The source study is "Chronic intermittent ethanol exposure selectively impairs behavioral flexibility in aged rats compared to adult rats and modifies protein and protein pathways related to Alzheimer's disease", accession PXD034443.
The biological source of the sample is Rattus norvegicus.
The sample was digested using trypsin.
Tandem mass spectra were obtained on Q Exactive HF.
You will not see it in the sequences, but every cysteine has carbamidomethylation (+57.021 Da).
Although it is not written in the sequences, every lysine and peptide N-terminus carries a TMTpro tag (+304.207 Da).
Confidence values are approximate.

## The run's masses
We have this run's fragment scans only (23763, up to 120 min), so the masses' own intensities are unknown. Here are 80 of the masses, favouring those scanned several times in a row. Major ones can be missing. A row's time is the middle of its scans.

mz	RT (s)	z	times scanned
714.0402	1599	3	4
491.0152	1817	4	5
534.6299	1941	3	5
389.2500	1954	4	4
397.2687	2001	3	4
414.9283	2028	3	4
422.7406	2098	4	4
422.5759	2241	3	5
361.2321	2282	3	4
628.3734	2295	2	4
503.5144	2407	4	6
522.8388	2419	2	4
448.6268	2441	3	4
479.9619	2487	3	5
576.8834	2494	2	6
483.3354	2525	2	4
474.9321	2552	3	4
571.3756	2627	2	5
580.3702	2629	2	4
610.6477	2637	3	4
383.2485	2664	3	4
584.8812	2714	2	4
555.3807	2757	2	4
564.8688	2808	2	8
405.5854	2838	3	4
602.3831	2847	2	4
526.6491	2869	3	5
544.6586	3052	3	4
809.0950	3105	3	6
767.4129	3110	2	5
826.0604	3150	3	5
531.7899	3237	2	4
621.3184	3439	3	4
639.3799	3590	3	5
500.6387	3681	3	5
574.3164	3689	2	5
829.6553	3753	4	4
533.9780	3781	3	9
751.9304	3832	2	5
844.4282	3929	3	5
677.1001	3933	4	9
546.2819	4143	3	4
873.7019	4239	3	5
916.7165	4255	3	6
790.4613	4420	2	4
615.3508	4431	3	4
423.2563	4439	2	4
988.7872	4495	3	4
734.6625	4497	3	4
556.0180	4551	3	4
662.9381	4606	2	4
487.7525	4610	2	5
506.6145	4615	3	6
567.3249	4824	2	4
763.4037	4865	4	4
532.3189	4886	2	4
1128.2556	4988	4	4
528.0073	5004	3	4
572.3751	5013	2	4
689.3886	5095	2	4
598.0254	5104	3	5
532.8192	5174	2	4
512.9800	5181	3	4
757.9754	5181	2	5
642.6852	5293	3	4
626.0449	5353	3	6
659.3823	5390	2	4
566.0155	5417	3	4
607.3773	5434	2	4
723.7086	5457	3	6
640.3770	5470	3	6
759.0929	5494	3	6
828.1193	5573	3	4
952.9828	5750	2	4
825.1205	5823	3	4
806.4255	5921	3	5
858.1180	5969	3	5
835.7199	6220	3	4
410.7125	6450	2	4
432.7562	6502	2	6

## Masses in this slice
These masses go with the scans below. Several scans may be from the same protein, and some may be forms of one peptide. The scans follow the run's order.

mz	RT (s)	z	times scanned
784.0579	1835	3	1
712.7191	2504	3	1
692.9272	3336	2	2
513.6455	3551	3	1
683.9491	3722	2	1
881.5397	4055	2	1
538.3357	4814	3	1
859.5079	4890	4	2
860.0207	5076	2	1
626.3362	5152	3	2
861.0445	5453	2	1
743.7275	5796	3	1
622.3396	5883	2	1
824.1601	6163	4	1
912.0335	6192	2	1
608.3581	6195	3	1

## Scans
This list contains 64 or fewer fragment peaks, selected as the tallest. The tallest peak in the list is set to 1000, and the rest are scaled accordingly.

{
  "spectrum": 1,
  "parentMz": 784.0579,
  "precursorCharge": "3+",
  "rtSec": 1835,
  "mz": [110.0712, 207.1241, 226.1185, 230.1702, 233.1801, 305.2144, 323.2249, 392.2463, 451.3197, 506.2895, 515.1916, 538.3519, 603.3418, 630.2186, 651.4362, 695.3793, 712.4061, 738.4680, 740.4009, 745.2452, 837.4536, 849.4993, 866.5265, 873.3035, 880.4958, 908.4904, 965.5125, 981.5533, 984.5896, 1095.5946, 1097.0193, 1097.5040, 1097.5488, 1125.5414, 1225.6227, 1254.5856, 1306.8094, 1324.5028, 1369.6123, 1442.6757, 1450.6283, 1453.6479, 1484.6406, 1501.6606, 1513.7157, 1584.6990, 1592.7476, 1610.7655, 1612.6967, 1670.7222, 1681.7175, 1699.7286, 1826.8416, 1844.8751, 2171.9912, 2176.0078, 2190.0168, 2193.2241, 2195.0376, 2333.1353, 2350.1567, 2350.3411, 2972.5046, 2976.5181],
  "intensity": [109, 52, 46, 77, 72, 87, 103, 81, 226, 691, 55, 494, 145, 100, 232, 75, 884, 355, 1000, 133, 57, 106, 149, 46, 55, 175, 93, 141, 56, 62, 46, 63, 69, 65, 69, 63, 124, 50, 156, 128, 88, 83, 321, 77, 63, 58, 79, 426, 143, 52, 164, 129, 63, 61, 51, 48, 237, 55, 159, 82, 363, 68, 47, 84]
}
Peak identities: 110.0712 = immonium H, 226.1185 = int PAG, 305.2144 = whole tag, 392.2463 = b(1), 451.3197 = y(1), 506.2895 = b(2), 515.1916 = int PAGCE, 538.3519 = y(2), 603.3418 = b(3), 630.2186 = int PAGCED, 651.4362 = y(3), 712.4061 = a(4), 738.4680 = y(4), 740.4009 = b(4), 837.4536 = b(5), 849.4993 = y(5)-NH3, 866.5265 = y(5), 880.4958 = a(6), 908.4904 = b(6), 965.5125 = b(7), 981.5533 = y(6), 1097.5488 = a(8), 1125.5414 = b(8), 1225.6227 = y(8), 1254.5856 = b(9), 1369.6123 = b(10), 1442.6757 = y(10), 1484.6406 = b(11), 1513.7157 = y(11), 1584.6990 = a(12), 1592.7476 = y(12)-H2O, 1610.7655 = y(12), 1612.6967 = b(12), 1681.7175 = b(13)-H2O, 1699.7286 = b(13), 1844.8751 = y(14), 2350.1567 = parent
Top hit: SNPHPAGCEDDQSLSK, probability 0.99

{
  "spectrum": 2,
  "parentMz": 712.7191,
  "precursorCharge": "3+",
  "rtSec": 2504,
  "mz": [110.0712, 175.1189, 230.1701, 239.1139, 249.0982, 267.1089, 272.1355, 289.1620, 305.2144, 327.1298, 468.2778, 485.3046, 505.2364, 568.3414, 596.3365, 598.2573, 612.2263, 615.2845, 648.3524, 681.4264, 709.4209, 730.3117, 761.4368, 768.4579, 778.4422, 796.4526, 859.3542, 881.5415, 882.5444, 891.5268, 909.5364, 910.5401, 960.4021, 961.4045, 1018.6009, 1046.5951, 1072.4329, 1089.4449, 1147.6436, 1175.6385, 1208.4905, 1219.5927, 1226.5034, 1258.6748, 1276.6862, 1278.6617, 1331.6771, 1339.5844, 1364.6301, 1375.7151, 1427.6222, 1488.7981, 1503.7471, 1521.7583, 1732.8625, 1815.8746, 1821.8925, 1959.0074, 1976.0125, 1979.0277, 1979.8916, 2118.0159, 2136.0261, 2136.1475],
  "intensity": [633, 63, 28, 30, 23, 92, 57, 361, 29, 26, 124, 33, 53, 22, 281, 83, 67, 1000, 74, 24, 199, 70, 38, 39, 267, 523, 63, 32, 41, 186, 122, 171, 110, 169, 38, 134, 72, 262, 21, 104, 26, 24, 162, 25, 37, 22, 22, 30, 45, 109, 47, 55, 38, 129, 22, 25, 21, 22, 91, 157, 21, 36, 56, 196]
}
Peak identities: 175.1189 = y(1), 272.1355 = y(2)-NH3, 289.1620 = y(2), 305.2144 = whole tag, 505.2364 = y(4), 648.3524 = b(3), 761.4368 = b(4), 1278.6617 = y(8), 1375.7151 = y(9), 1488.7981 = y(10), 1732.8625 = y(12), 2136.1475 = parent
Top hit: VEDLPPKEDSENR, probability 0.90
Looks chimeric with: YQLSIHETEDPNDNR (3+, m/z 712.35): 596.3365 = b(2), 615.2845 = y(5), 709.4209 = b(3), 730.3117 = y(6), 796.4526 = b(4), 859.3542 = y(7), 909.5364 = b(5), 960.4021 = y(8), 1046.5951 = b(6), 1089.4449 = y(9), 1175.6385 = b(7), 1226.5034 = y(10), 1276.6862 = b(8), 1339.5844 = y(11)

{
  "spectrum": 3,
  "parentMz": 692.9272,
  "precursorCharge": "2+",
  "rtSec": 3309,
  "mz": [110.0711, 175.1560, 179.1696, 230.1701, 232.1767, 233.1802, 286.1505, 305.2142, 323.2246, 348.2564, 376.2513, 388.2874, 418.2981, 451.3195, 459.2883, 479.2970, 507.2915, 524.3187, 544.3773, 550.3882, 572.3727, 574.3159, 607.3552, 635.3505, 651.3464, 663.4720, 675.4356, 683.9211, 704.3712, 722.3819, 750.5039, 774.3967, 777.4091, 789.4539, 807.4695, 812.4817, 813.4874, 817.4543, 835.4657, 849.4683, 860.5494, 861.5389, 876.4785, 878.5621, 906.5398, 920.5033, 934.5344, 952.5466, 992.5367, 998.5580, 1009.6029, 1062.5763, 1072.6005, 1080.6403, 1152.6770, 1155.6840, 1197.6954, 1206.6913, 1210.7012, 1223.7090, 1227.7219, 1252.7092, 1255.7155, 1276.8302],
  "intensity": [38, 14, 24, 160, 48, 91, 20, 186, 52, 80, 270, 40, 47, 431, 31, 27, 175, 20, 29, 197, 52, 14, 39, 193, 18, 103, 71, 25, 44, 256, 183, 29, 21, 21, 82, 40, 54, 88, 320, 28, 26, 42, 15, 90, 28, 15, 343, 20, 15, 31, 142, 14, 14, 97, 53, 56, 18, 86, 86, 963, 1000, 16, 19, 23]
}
Peak identities: 305.2142 = whole tag, 348.2564 = a(1), 376.2513 = b(1), 451.3195 = y(1), 479.2970 = a(2), 507.2915 = b(2), 550.3882 = y(2), 607.3552 = a(3), 635.3505 = b(3), 663.4720 = y(3), 683.9211 = parent-H2O++, 704.3712 = b(4)-H2O, 722.3819 = b(4), 750.5039 = y(4), 807.4695 = a(5), 817.4543 = b(5)-H2O, 835.4657 = b(5), 860.5494 = y(5)-H2O, 861.5389 = y(5)-NH3, 878.5621 = y(5), 906.5398 = a(6), 934.5344 = b(6), 1009.6029 = y(6)
Top hit: AMQSLVK, probability 0.99

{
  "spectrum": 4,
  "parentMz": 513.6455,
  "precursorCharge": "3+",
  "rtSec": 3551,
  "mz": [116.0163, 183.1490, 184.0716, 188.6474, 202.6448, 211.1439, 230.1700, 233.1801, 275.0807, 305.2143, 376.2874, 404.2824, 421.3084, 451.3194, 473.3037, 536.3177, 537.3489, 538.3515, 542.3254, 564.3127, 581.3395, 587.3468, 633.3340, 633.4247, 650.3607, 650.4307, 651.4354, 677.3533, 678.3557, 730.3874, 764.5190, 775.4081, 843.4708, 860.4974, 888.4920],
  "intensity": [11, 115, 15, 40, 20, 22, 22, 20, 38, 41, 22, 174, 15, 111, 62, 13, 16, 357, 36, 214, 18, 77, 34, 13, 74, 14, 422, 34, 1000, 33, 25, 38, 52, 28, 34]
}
Peak identities: 183.1490 = int PI-CO, 211.1439 = int PI, 275.0807 = int CN, 305.2143 = whole tag, 376.2874 = a(1), 404.2824 = b(1), 451.3194 = y(1), 536.3177 = a(2), 538.3515 = y(2), 564.3127 = b(2), 633.4247 = y(3)-H2O, 650.3607 = a(3), 651.4354 = y(3), 678.3557 = b(3), 764.5190 = y(4), 775.4081 = b(4), 860.4974 = a(5), 888.4920 = b(5)
Top hit: VCNPIISK, probability 0.99

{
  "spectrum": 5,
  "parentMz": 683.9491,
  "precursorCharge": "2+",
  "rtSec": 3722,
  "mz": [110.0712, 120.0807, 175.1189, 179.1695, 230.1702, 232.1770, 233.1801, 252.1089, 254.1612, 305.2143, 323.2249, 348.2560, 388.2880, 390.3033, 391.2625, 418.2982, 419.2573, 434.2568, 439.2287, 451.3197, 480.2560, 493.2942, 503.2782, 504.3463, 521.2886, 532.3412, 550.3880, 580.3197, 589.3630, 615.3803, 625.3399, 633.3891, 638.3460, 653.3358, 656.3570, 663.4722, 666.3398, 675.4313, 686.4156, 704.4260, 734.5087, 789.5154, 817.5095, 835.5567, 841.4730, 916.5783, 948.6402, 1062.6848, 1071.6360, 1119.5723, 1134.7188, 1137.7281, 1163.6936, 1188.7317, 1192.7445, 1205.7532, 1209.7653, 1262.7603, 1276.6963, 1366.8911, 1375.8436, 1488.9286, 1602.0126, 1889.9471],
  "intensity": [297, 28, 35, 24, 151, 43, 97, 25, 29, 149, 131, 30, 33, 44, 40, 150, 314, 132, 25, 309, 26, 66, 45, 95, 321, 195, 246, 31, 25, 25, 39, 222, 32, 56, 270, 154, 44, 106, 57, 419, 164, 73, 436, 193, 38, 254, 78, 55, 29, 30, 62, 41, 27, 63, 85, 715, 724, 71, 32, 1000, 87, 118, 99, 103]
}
Peak identities: 305.2143 = whole tag, 391.2625 = a(1), 419.2573 = b(1), 451.3197 = y(1), 504.3463 = a(2), 532.3412 = b(2), 550.3880 = y(2), 615.3803 = b(3)-H2O, 633.3891 = b(3), 663.4722 = y(3), 675.4313 = parent-NH3++, 686.4156 = b(4)-H2O, 704.4260 = b(4), 734.5087 = y(4), 789.5154 = a(5), 817.5095 = b(5), 835.5567 = y(5), 916.5783 = b(6), 948.6402 = y(6), 1366.8911 = parent
Top hit: NITAIVK, probability 0.99

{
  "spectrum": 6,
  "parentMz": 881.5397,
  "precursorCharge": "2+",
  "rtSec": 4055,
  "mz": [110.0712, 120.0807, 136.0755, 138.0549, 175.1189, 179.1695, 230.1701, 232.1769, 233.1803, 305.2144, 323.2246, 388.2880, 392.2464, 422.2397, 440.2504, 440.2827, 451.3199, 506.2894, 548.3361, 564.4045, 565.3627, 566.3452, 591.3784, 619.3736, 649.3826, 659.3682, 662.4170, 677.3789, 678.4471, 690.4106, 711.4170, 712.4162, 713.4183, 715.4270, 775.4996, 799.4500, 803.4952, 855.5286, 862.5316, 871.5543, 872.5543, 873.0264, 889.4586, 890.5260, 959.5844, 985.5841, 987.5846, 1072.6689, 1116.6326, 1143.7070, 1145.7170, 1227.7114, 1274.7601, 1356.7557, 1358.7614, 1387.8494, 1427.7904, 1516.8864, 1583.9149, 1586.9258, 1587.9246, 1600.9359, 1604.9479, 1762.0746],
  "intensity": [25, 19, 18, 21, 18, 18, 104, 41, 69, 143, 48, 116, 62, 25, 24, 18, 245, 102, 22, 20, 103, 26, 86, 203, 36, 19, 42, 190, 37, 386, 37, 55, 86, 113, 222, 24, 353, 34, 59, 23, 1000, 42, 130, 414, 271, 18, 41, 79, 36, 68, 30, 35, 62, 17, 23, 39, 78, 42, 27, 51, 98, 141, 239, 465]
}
Peak identities: 305.2144 = whole tag, 392.2464 = b(1), 422.2397 = int PPLN, 451.3199 = y(1), 506.2894 = b(2), 548.3361 = y(2)-NH3, 565.3627 = y(2), 591.3784 = a(3), 619.3736 = b(3), 662.4170 = a(4), 678.4471 = y(3), 690.4106 = b(4), 775.4996 = y(4), 803.4952 = b(5), 855.5286 = y(5)-NH3, 862.5316 = a(6), 872.5543 = y(5), 873.0264 = parent-NH3++, 890.5260 = b(6), 959.5844 = y(6), 987.5846 = b(7), 1072.6689 = y(7), 1143.7070 = y(8), 1762.0746 = parent
Top hit: SNLALSPPLNK, probability 0.99

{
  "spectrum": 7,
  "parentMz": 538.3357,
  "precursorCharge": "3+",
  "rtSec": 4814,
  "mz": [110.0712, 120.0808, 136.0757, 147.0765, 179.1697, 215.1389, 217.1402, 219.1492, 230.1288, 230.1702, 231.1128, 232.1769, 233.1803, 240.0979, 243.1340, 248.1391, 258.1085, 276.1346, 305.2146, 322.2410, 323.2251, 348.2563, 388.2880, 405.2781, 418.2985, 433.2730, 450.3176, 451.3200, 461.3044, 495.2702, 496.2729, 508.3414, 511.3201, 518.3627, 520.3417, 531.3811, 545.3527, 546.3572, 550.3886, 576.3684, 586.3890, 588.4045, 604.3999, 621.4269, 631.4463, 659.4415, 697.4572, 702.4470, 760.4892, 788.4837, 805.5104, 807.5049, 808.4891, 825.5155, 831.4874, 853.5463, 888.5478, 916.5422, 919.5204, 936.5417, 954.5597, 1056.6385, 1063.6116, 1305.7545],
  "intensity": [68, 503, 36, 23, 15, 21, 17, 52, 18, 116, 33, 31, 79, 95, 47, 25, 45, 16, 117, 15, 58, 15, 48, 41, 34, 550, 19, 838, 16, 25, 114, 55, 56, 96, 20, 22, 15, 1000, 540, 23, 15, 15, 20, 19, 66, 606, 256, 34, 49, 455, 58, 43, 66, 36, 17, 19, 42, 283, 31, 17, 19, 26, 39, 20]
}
Peak identities: 120.0808 = immonium F, 215.1389 = int LE-CO, 240.0979 = int EQ-H2O, 243.1340 = int LE, 248.1391 = int QF-CO, 258.1085 = int EQ, 276.1346 = int QF, 305.2146 = whole tag, 405.2781 = a(1), 433.2730 = b(1), 451.3200 = y(1), 518.3627 = a(2), 546.3572 = b(2), 550.3886 = y(2), 631.4463 = a(3), 659.4415 = b(3), 697.4572 = y(3), 760.4892 = a(4), 788.4837 = b(4), 807.5049 = y(4)-H2O, 808.4891 = y(4)-NH3, 825.5155 = y(4), 888.5478 = a(5), 916.5422 = b(5), 936.5417 = y(5)-H2O, 954.5597 = y(5), 1063.6116 = b(6)
Top hit: QLLEQFVK, probability 0.99

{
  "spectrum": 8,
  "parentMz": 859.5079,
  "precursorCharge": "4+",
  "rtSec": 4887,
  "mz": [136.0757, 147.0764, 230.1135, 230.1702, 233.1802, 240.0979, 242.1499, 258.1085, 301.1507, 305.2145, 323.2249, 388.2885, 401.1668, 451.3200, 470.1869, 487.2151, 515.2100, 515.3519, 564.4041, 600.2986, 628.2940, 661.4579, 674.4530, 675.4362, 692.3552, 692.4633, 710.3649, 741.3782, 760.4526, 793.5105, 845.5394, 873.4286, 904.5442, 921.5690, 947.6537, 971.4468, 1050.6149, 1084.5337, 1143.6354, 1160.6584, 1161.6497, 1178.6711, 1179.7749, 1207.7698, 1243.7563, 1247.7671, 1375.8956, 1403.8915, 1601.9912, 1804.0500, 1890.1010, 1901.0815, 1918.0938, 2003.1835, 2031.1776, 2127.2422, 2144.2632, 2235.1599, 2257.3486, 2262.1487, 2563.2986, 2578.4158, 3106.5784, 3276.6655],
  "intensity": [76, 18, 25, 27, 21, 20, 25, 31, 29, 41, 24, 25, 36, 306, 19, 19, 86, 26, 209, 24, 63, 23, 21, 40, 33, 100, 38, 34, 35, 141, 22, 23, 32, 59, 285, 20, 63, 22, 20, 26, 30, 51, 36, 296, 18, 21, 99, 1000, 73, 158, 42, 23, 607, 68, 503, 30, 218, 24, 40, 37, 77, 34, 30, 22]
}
Peak identities: 136.0757 = immonium Y, 230.1135 = int QT, 240.0979 = int QE-H2O, 242.1499 = int IQ, 258.1085 = int QE, 305.2145 = whole tag, 401.1668 = int PTSD, 451.3200 = y(1), 487.2151 = int QEQT, 515.2100 = int PTSDN, 515.3519 = b(2), 564.4041 = y(2), 628.2940 = int PTSDNI, 674.4530 = y(3)-H2O, 675.4362 = y(3)-NH3, 692.4633 = y(3), 793.5105 = y(4), 904.5442 = y(5)-NH3, 921.5690 = y(5), 947.6537 = b(3), 1050.6149 = y(6), 1160.6584 = y(7)-H2O, 1161.6497 = y(7)-NH3, 1178.6711 = y(7), 1179.7749 = a(5), 1207.7698 = b(5), 1375.8956 = a(7), 1403.8915 = b(7), 1601.9912 = b(9), 1804.0500 = b(11), 1890.1010 = a(12), 1901.0815 = b(12)-NH3, 1918.0938 = b(12), 2003.1835 = a(13), 2031.1776 = b(13), 2127.2422 = b(14)-NH3, 2144.2632 = b(14), 2257.3486 = b(15)
Top hit: PLKPYPVPTSDNILIQEQTQLK, probability 0.99

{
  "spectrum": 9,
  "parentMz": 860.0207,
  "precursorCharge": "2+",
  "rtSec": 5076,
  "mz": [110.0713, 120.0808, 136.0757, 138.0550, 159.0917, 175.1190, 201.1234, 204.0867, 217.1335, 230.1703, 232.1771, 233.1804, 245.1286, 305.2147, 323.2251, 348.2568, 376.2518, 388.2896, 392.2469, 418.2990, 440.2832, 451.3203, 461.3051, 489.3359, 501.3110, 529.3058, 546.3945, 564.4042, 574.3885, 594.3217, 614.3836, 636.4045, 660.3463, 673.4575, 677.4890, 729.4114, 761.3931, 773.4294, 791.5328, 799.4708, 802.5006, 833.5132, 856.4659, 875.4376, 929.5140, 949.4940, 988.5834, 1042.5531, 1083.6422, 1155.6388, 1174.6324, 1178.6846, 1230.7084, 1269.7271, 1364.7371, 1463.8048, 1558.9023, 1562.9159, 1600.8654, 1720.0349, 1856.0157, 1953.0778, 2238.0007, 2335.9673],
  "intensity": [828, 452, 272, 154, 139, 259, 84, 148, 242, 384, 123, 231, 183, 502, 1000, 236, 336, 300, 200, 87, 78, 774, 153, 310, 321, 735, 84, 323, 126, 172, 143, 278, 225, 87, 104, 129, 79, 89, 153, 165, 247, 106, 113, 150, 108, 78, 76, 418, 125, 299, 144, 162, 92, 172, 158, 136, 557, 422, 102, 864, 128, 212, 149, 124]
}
Peak identities: 120.0808 = immonium F, 136.0757 = immonium Y, 305.2147 = whole tag, 348.2568 = a(1), 376.2518 = b(1), 451.3203 = y(1), 489.3359 = b(2), 546.3945 = y(2)-H2O, 564.4042 = y(2), 636.4045 = b(3), 677.4890 = y(3), 791.5328 = y(4), 799.4708 = b(4), 1042.5531 = b(6), 1083.6422 = y(6), 1155.6388 = b(7), 1230.7084 = y(7)
Top hit: ALFYENIIK, probability 0.99

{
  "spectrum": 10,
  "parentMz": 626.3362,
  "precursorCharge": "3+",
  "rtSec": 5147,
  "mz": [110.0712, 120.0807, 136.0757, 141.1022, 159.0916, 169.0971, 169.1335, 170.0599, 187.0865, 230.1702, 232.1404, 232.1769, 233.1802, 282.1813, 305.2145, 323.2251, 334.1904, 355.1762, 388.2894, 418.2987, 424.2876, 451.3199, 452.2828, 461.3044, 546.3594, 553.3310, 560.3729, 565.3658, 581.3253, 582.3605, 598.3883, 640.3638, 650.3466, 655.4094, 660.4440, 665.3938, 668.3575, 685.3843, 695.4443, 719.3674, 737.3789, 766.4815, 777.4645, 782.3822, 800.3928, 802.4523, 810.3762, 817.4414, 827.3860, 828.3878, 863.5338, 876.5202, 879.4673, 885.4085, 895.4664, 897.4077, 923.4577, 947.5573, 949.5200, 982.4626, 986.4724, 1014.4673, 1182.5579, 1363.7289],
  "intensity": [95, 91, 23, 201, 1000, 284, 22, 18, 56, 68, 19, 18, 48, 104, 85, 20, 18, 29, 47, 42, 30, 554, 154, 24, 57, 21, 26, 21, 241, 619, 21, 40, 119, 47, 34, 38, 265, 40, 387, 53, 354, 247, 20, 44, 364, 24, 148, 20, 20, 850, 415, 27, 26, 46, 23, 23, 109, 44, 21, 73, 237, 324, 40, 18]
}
Peak identities: 120.0807 = immonium F, 141.1022 = int PA-CO, 159.0916 = immonium W, 169.0971 = int PA, 282.1813 = int PAL, 305.2145 = whole tag, 355.1762 = int WPA, 424.2876 = a(1), 451.3199 = y(1), 452.2828 = b(1), 553.3310 = a(2), 581.3253 = b(2), 582.3605 = y(2), 640.3638 = a(3), 650.3466 = b(3)-H2O, 668.3575 = b(3), 695.4443 = y(3), 766.4815 = y(4), 800.3928 = a(4), 810.3762 = b(4)-H2O, 828.3878 = b(4), 863.5338 = y(5), 986.4724 = a(5), 1014.4673 = b(5), 1182.5579 = b(7)
Top hit: FESCWPALMK, probability 0.99

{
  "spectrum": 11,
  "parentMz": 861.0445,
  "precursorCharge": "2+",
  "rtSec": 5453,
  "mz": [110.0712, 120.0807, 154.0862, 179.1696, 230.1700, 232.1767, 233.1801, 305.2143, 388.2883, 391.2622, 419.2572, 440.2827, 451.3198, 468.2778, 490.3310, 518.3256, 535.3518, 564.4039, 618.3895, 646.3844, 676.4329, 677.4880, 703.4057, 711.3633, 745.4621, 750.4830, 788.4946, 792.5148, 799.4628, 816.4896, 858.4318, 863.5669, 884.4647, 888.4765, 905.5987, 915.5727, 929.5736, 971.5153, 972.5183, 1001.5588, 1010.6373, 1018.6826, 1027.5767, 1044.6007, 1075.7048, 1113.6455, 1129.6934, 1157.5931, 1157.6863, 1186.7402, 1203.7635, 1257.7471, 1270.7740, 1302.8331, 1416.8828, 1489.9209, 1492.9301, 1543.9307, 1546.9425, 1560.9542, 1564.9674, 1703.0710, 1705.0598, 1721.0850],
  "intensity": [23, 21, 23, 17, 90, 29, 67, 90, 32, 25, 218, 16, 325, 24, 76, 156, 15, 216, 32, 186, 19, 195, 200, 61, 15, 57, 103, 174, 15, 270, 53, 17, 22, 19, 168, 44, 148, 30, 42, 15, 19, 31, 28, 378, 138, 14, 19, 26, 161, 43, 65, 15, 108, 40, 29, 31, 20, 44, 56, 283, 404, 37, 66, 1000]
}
Peak identities: 305.2143 = whole tag, 391.2622 = a(1), 419.2572 = b(1), 451.3198 = y(1), 490.3310 = a(2), 518.3256 = b(2), 564.4039 = y(2), 618.3895 = a(3), 646.3844 = b(3), 677.4880 = y(3), 703.4057 = b(4), 788.4946 = a(5), 792.5148 = y(4), 799.4628 = b(5)-NH3, 816.4896 = b(5), 905.5987 = y(5), 929.5736 = b(6), 1018.6826 = y(6), 1027.5767 = b(7)-NH3, 1044.6007 = b(7), 1075.7048 = y(7), 1129.6934 = a(8), 1157.6863 = b(8), 1186.7402 = y(8)-NH3, 1203.7635 = y(8), 1270.7740 = b(9), 1302.8331 = y(9), 1721.0850 = parent
Top hit: NVQGIIDILK, probability 0.99

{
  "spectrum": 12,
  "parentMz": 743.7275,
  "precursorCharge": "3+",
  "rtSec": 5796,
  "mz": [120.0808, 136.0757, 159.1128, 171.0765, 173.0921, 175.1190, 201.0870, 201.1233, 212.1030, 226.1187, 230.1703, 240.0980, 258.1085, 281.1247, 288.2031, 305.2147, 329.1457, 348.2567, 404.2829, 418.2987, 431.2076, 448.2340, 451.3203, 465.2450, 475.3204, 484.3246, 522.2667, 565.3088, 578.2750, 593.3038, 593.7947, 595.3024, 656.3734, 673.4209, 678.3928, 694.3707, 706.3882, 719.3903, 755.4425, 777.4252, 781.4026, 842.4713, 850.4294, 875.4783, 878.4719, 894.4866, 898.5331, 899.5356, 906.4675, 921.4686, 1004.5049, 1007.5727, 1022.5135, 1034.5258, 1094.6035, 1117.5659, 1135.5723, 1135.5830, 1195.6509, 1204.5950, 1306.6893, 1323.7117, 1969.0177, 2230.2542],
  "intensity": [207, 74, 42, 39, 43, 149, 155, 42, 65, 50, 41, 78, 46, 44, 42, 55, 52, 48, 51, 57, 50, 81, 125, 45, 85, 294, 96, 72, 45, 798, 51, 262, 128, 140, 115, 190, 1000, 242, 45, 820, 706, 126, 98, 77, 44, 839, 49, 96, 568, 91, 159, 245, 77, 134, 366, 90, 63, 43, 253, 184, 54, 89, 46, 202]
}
Peak identities: 120.0808 = immonium F, 173.0921 = int AE-CO, 175.1190 = y(1), 201.0870 = int AE, 201.1233 = int SI, 240.0980 = int EQ-H2O, 258.1085 = int EQ, 288.2031 = y(2), 305.2147 = whole tag, 329.1457 = int AEQ, 431.2076 = y(3)-NH3, 448.2340 = y(3), 465.2450 = b(1), 522.2667 = b(2), 565.3088 = a(3), 578.2750 = y(4)-NH3, 593.3038 = b(3), 595.3024 = y(4), 678.3928 = a(4), 694.3707 = y(5), 706.3882 = b(4), 777.4252 = b(5), 781.4026 = y(6), 878.4719 = a(6), 894.4866 = y(7), 906.4675 = b(6), 1007.5727 = y(8), 1034.5258 = b(7), 1094.6035 = y(9), 1117.5659 = b(8)-H2O, 1135.5723 = b(8), 1195.6509 = y(10), 1204.5950 = b(9)-H2O, 1306.6893 = y(11)-NH3, 1323.7117 = y(11)
Top hit: CGAIAEQTSILSVFCLR, probability 0.99

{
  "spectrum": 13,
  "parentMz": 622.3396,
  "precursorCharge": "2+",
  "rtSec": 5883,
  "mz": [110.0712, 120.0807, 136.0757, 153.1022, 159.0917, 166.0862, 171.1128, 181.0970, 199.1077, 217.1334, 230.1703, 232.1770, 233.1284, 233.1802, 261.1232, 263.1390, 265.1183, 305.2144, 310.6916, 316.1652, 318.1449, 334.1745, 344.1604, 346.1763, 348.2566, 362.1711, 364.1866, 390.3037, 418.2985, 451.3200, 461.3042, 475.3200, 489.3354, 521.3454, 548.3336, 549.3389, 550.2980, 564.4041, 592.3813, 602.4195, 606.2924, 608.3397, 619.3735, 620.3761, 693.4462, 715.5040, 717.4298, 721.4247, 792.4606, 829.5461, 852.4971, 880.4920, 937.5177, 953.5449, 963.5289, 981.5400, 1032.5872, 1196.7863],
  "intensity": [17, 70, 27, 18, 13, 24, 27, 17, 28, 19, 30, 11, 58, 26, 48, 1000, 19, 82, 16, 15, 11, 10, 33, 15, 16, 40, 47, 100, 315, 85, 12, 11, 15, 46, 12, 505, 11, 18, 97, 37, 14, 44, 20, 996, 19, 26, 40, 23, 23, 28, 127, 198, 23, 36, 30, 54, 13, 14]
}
Peak identities: 120.0807 = immonium F, 136.0757 = immonium Y, 166.0862 = y(1), 171.1128 = int TP-CO, 181.0970 = int TP-H2O, 199.1077 = int TP, 233.1284 = int PY-CO, 261.1232 = int PY, 263.1390 = y(2), 265.1183 = int YT, 305.2144 = whole tag, 344.1604 = int PYT-H2O, 346.1763 = y(3)-H2O, 362.1711 = int PYT, 364.1866 = y(3), 390.3037 = a(1), 418.2985 = b(1), 521.3454 = a(2), 549.3389 = b(2), 592.3813 = a(3), 606.2924 = y(5)-H2O, 620.3761 = b(3), 717.4298 = b(4), 852.4971 = a(5), 880.4920 = b(5), 953.5449 = a(6), 963.5289 = b(6)-H2O, 981.5400 = b(6)
Top hit: LMAPYTPF, probability 0.99

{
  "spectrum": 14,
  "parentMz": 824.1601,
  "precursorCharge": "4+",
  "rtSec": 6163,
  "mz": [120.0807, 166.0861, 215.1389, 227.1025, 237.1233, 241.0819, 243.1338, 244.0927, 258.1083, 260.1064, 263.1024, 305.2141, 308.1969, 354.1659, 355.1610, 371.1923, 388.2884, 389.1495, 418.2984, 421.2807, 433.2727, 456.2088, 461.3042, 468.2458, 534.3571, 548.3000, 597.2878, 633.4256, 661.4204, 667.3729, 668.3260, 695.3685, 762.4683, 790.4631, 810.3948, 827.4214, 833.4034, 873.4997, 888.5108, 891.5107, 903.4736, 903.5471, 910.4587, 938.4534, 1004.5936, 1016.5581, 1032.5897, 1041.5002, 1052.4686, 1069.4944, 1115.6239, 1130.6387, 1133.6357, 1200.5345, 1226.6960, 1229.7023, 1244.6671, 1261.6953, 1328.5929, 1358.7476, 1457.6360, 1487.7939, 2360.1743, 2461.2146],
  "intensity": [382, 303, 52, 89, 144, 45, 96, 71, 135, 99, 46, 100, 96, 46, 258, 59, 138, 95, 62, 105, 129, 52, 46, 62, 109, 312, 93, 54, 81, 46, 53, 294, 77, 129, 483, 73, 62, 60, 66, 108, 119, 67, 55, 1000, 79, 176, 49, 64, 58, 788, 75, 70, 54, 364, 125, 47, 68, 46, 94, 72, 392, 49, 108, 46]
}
Peak identities: 120.0807 = immonium F, 166.0861 = y(1), 215.1389 = int EI-CO, 227.1025 = int PE, 237.1233 = y(2), 243.1338 = int EI, 244.0927 = int DQ, 258.1083 = int QE, 260.1064 = int QM, 263.1024 = int DF, 305.2141 = whole tag, 355.1610 = int PEQ, 371.1923 = int QEI, 389.1495 = int MQE, 433.2727 = b(1), 456.2088 = int TPEQ, 468.2458 = int PEQL, 534.3571 = int KT, 548.3000 = b(2), 597.2878 = int PEQLE, 633.4256 = int VKT, 661.4204 = int EVK, 667.3729 = a(3), 668.3260 = int PEQLEA, 695.3685 = b(3), 762.4683 = int EVKT, 790.4631 = int EEVK, 810.3948 = b(4), 833.4034 = y(7), 910.4587 = a(5), 938.4534 = b(5), 1041.5002 = a(6), 1052.4686 = b(6)-NH3, 1069.4944 = b(6), 1200.5345 = b(7), 1328.5929 = b(8), 1457.6360 = b(9), 2360.1743 = b(14), 2461.2146 = b(15)
Top hit: QDFDQMMQEIEEVKTPEQLEAF, probability 0.99

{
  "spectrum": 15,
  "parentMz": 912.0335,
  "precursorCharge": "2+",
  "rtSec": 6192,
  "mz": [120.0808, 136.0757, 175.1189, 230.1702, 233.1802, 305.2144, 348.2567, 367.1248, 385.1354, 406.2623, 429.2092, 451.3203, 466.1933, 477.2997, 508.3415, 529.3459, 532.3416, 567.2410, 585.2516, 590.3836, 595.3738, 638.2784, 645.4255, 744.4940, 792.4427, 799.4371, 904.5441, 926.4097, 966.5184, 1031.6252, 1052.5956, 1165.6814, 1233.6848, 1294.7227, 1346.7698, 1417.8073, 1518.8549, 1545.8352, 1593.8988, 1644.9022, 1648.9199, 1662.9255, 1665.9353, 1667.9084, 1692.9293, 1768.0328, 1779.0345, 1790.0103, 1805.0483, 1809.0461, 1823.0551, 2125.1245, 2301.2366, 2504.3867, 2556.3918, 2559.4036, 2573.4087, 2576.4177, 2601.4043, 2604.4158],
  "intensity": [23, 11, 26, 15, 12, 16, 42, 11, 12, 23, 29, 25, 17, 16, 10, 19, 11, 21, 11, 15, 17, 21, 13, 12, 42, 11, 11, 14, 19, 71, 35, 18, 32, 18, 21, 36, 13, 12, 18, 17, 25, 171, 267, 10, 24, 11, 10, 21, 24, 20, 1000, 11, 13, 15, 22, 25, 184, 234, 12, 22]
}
Peak identities: 120.0808 = immonium F, 175.1189 = y(1), 305.2144 = whole tag, 406.2623 = b(1), 477.2997 = b(2), 529.3459 = y(4), 590.3836 = b(3), 792.4427 = b(5), 1031.6252 = y(8), 1052.5956 = b(7), 1165.6814 = b(8), 1233.6848 = y(10), 1294.7227 = b(9), 1346.7698 = y(11), 1417.8073 = y(12), 1823.0551 = parent
Top hit: TALSDLFLEQLLR, probability 0.90

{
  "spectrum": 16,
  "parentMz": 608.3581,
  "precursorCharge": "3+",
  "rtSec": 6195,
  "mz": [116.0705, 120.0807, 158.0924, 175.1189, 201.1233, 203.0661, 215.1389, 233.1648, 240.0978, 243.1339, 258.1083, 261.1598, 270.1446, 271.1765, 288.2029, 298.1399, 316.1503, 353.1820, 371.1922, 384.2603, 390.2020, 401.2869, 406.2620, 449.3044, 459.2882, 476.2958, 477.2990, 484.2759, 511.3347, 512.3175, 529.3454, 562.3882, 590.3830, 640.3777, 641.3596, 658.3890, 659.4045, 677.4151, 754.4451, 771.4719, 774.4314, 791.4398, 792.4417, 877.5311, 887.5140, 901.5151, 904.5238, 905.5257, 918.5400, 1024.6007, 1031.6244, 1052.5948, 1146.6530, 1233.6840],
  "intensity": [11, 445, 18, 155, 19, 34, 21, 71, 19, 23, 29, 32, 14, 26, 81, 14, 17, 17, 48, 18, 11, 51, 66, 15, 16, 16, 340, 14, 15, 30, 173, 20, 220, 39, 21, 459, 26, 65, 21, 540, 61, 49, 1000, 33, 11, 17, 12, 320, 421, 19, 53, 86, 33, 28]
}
The same neutral mass as scan 15, at another charge and at about the same time. Shared peaks include scan 15's b(2), b(3), b(5), b(7), y(1), y(4), y(8) and y(10).
Peak identities: 120.0807 = immonium F, 158.0924 = y(1)-NH3, 175.1189 = y(1), 201.1233 = int LS, 203.0661 = int SD, 215.1389 = int LE-CO, 233.1648 = int LF-CO, 240.0978 = int EQ-H2O, 243.1339 = int LE, 258.1083 = int EQ, 261.1598 = int LF, 271.1765 = y(2)-NH3, 288.2029 = y(2), 298.1399 = int LSD-H2O, 316.1503 = int LSD, 353.1820 = int LEQ-H2O, 371.1922 = int LEQ, 384.2603 = y(3)-NH3, 390.2020 = int FLE, 401.2869 = y(3), 406.2620 = b(1), 449.3044 = a(2), 459.2882 = b(2)-H2O, 477.2990 = b(2), 484.2759 = int LEQL, 511.3347 = y(4)-H2O, 512.3175 = y(4)-NH3, 529.3454 = y(4), 562.3882 = a(3), 590.3830 = b(3), 640.3777 = y(5)-H2O, 641.3596 = y(5)-NH3, 658.3890 = y(5), 659.4045 = b(4)-H2O, 677.4151 = b(4), 754.4451 = y(6)-NH3, 771.4719 = y(6), 774.4314 = b(5)-H2O, 792.4417 = b(5), 877.5311 = a(6), 887.5140 = b(6)-H2O, 901.5151 = y(7)-NH3, 905.5257 = b(6), 918.5400 = y(7), 1024.6007 = a(7), 1031.6244 = y(8), 1052.5948 = b(7), 1146.6530 = y(9), 1233.6840 = y(10)
Top hit: TALSDLFLEQLLR, probability 0.99

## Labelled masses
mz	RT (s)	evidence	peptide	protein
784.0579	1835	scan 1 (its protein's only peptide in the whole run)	SNPHPAGCEDDQSLSK	Flcn (rests on one peptide)
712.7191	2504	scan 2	VEDLPPKEDSENR	Dock5
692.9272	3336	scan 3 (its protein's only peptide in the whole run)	AMQSLVK	Chmp3 (rests on one peptide)
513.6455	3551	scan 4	VCNPIISK	Hspa2
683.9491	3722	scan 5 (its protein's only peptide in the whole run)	NITAIVK	Fam81a (rests on one peptide)
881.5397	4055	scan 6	SNLALSPPLNK	Ift22
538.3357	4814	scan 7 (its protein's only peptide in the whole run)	QLLEQFVK	Hacl1 (rests on one peptide)
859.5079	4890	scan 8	PLKPYPVPTSDNILIQEQTQLK	Iars1
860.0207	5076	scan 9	ALFYENIIK	Dock5
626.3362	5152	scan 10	FESCWPALMK	Ift22
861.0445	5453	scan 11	NVQGIIDILK	Lrpprc
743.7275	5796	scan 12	CGAIAEQTSILSVFCLR	Lrpprc
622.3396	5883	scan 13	LMAPYTPF	Iars1
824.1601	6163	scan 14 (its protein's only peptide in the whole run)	QDFDQMMQEIEEVKTPEQLEAF	Slc30a9 (rests on one peptide)
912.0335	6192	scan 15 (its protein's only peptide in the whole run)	TALSDLFLEQLLR	Mpp1 (rests on one peptide)
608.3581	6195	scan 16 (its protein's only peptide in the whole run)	TALSDLFLEQLLR	Mpp1 (rests on one peptide)

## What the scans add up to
- Scans 2 and 9: 2 peptides of Dedicator of cytokinesis 5 (Dock5, A0A8I5ZK89). These scans cover residues 1346-1354 and 1715-1727 of its 1868 residues.
- Scans 6 and 10: 2 peptides of Intraflagellar transport protein 22 homolog (Ift22, Q5FVJ7). These scans cover residues 70-79 and 132-142 of its 185 residues.
- Scans 8 and 13: 2 peptides of Isoleucine--tRNA ligase, cytoplasmic (Iars1, F1LS86). These scans cover residues 768-775 and 1040-1061 of its 1262 residues.
- Scans 11 and 12: 2 peptides of Leucine-rich PPR motif-containing protein, mitochondrial (Lrpprc, Q5SGE0). These scans cover residues 453-462 and 1275-1291 of its 1392 residues.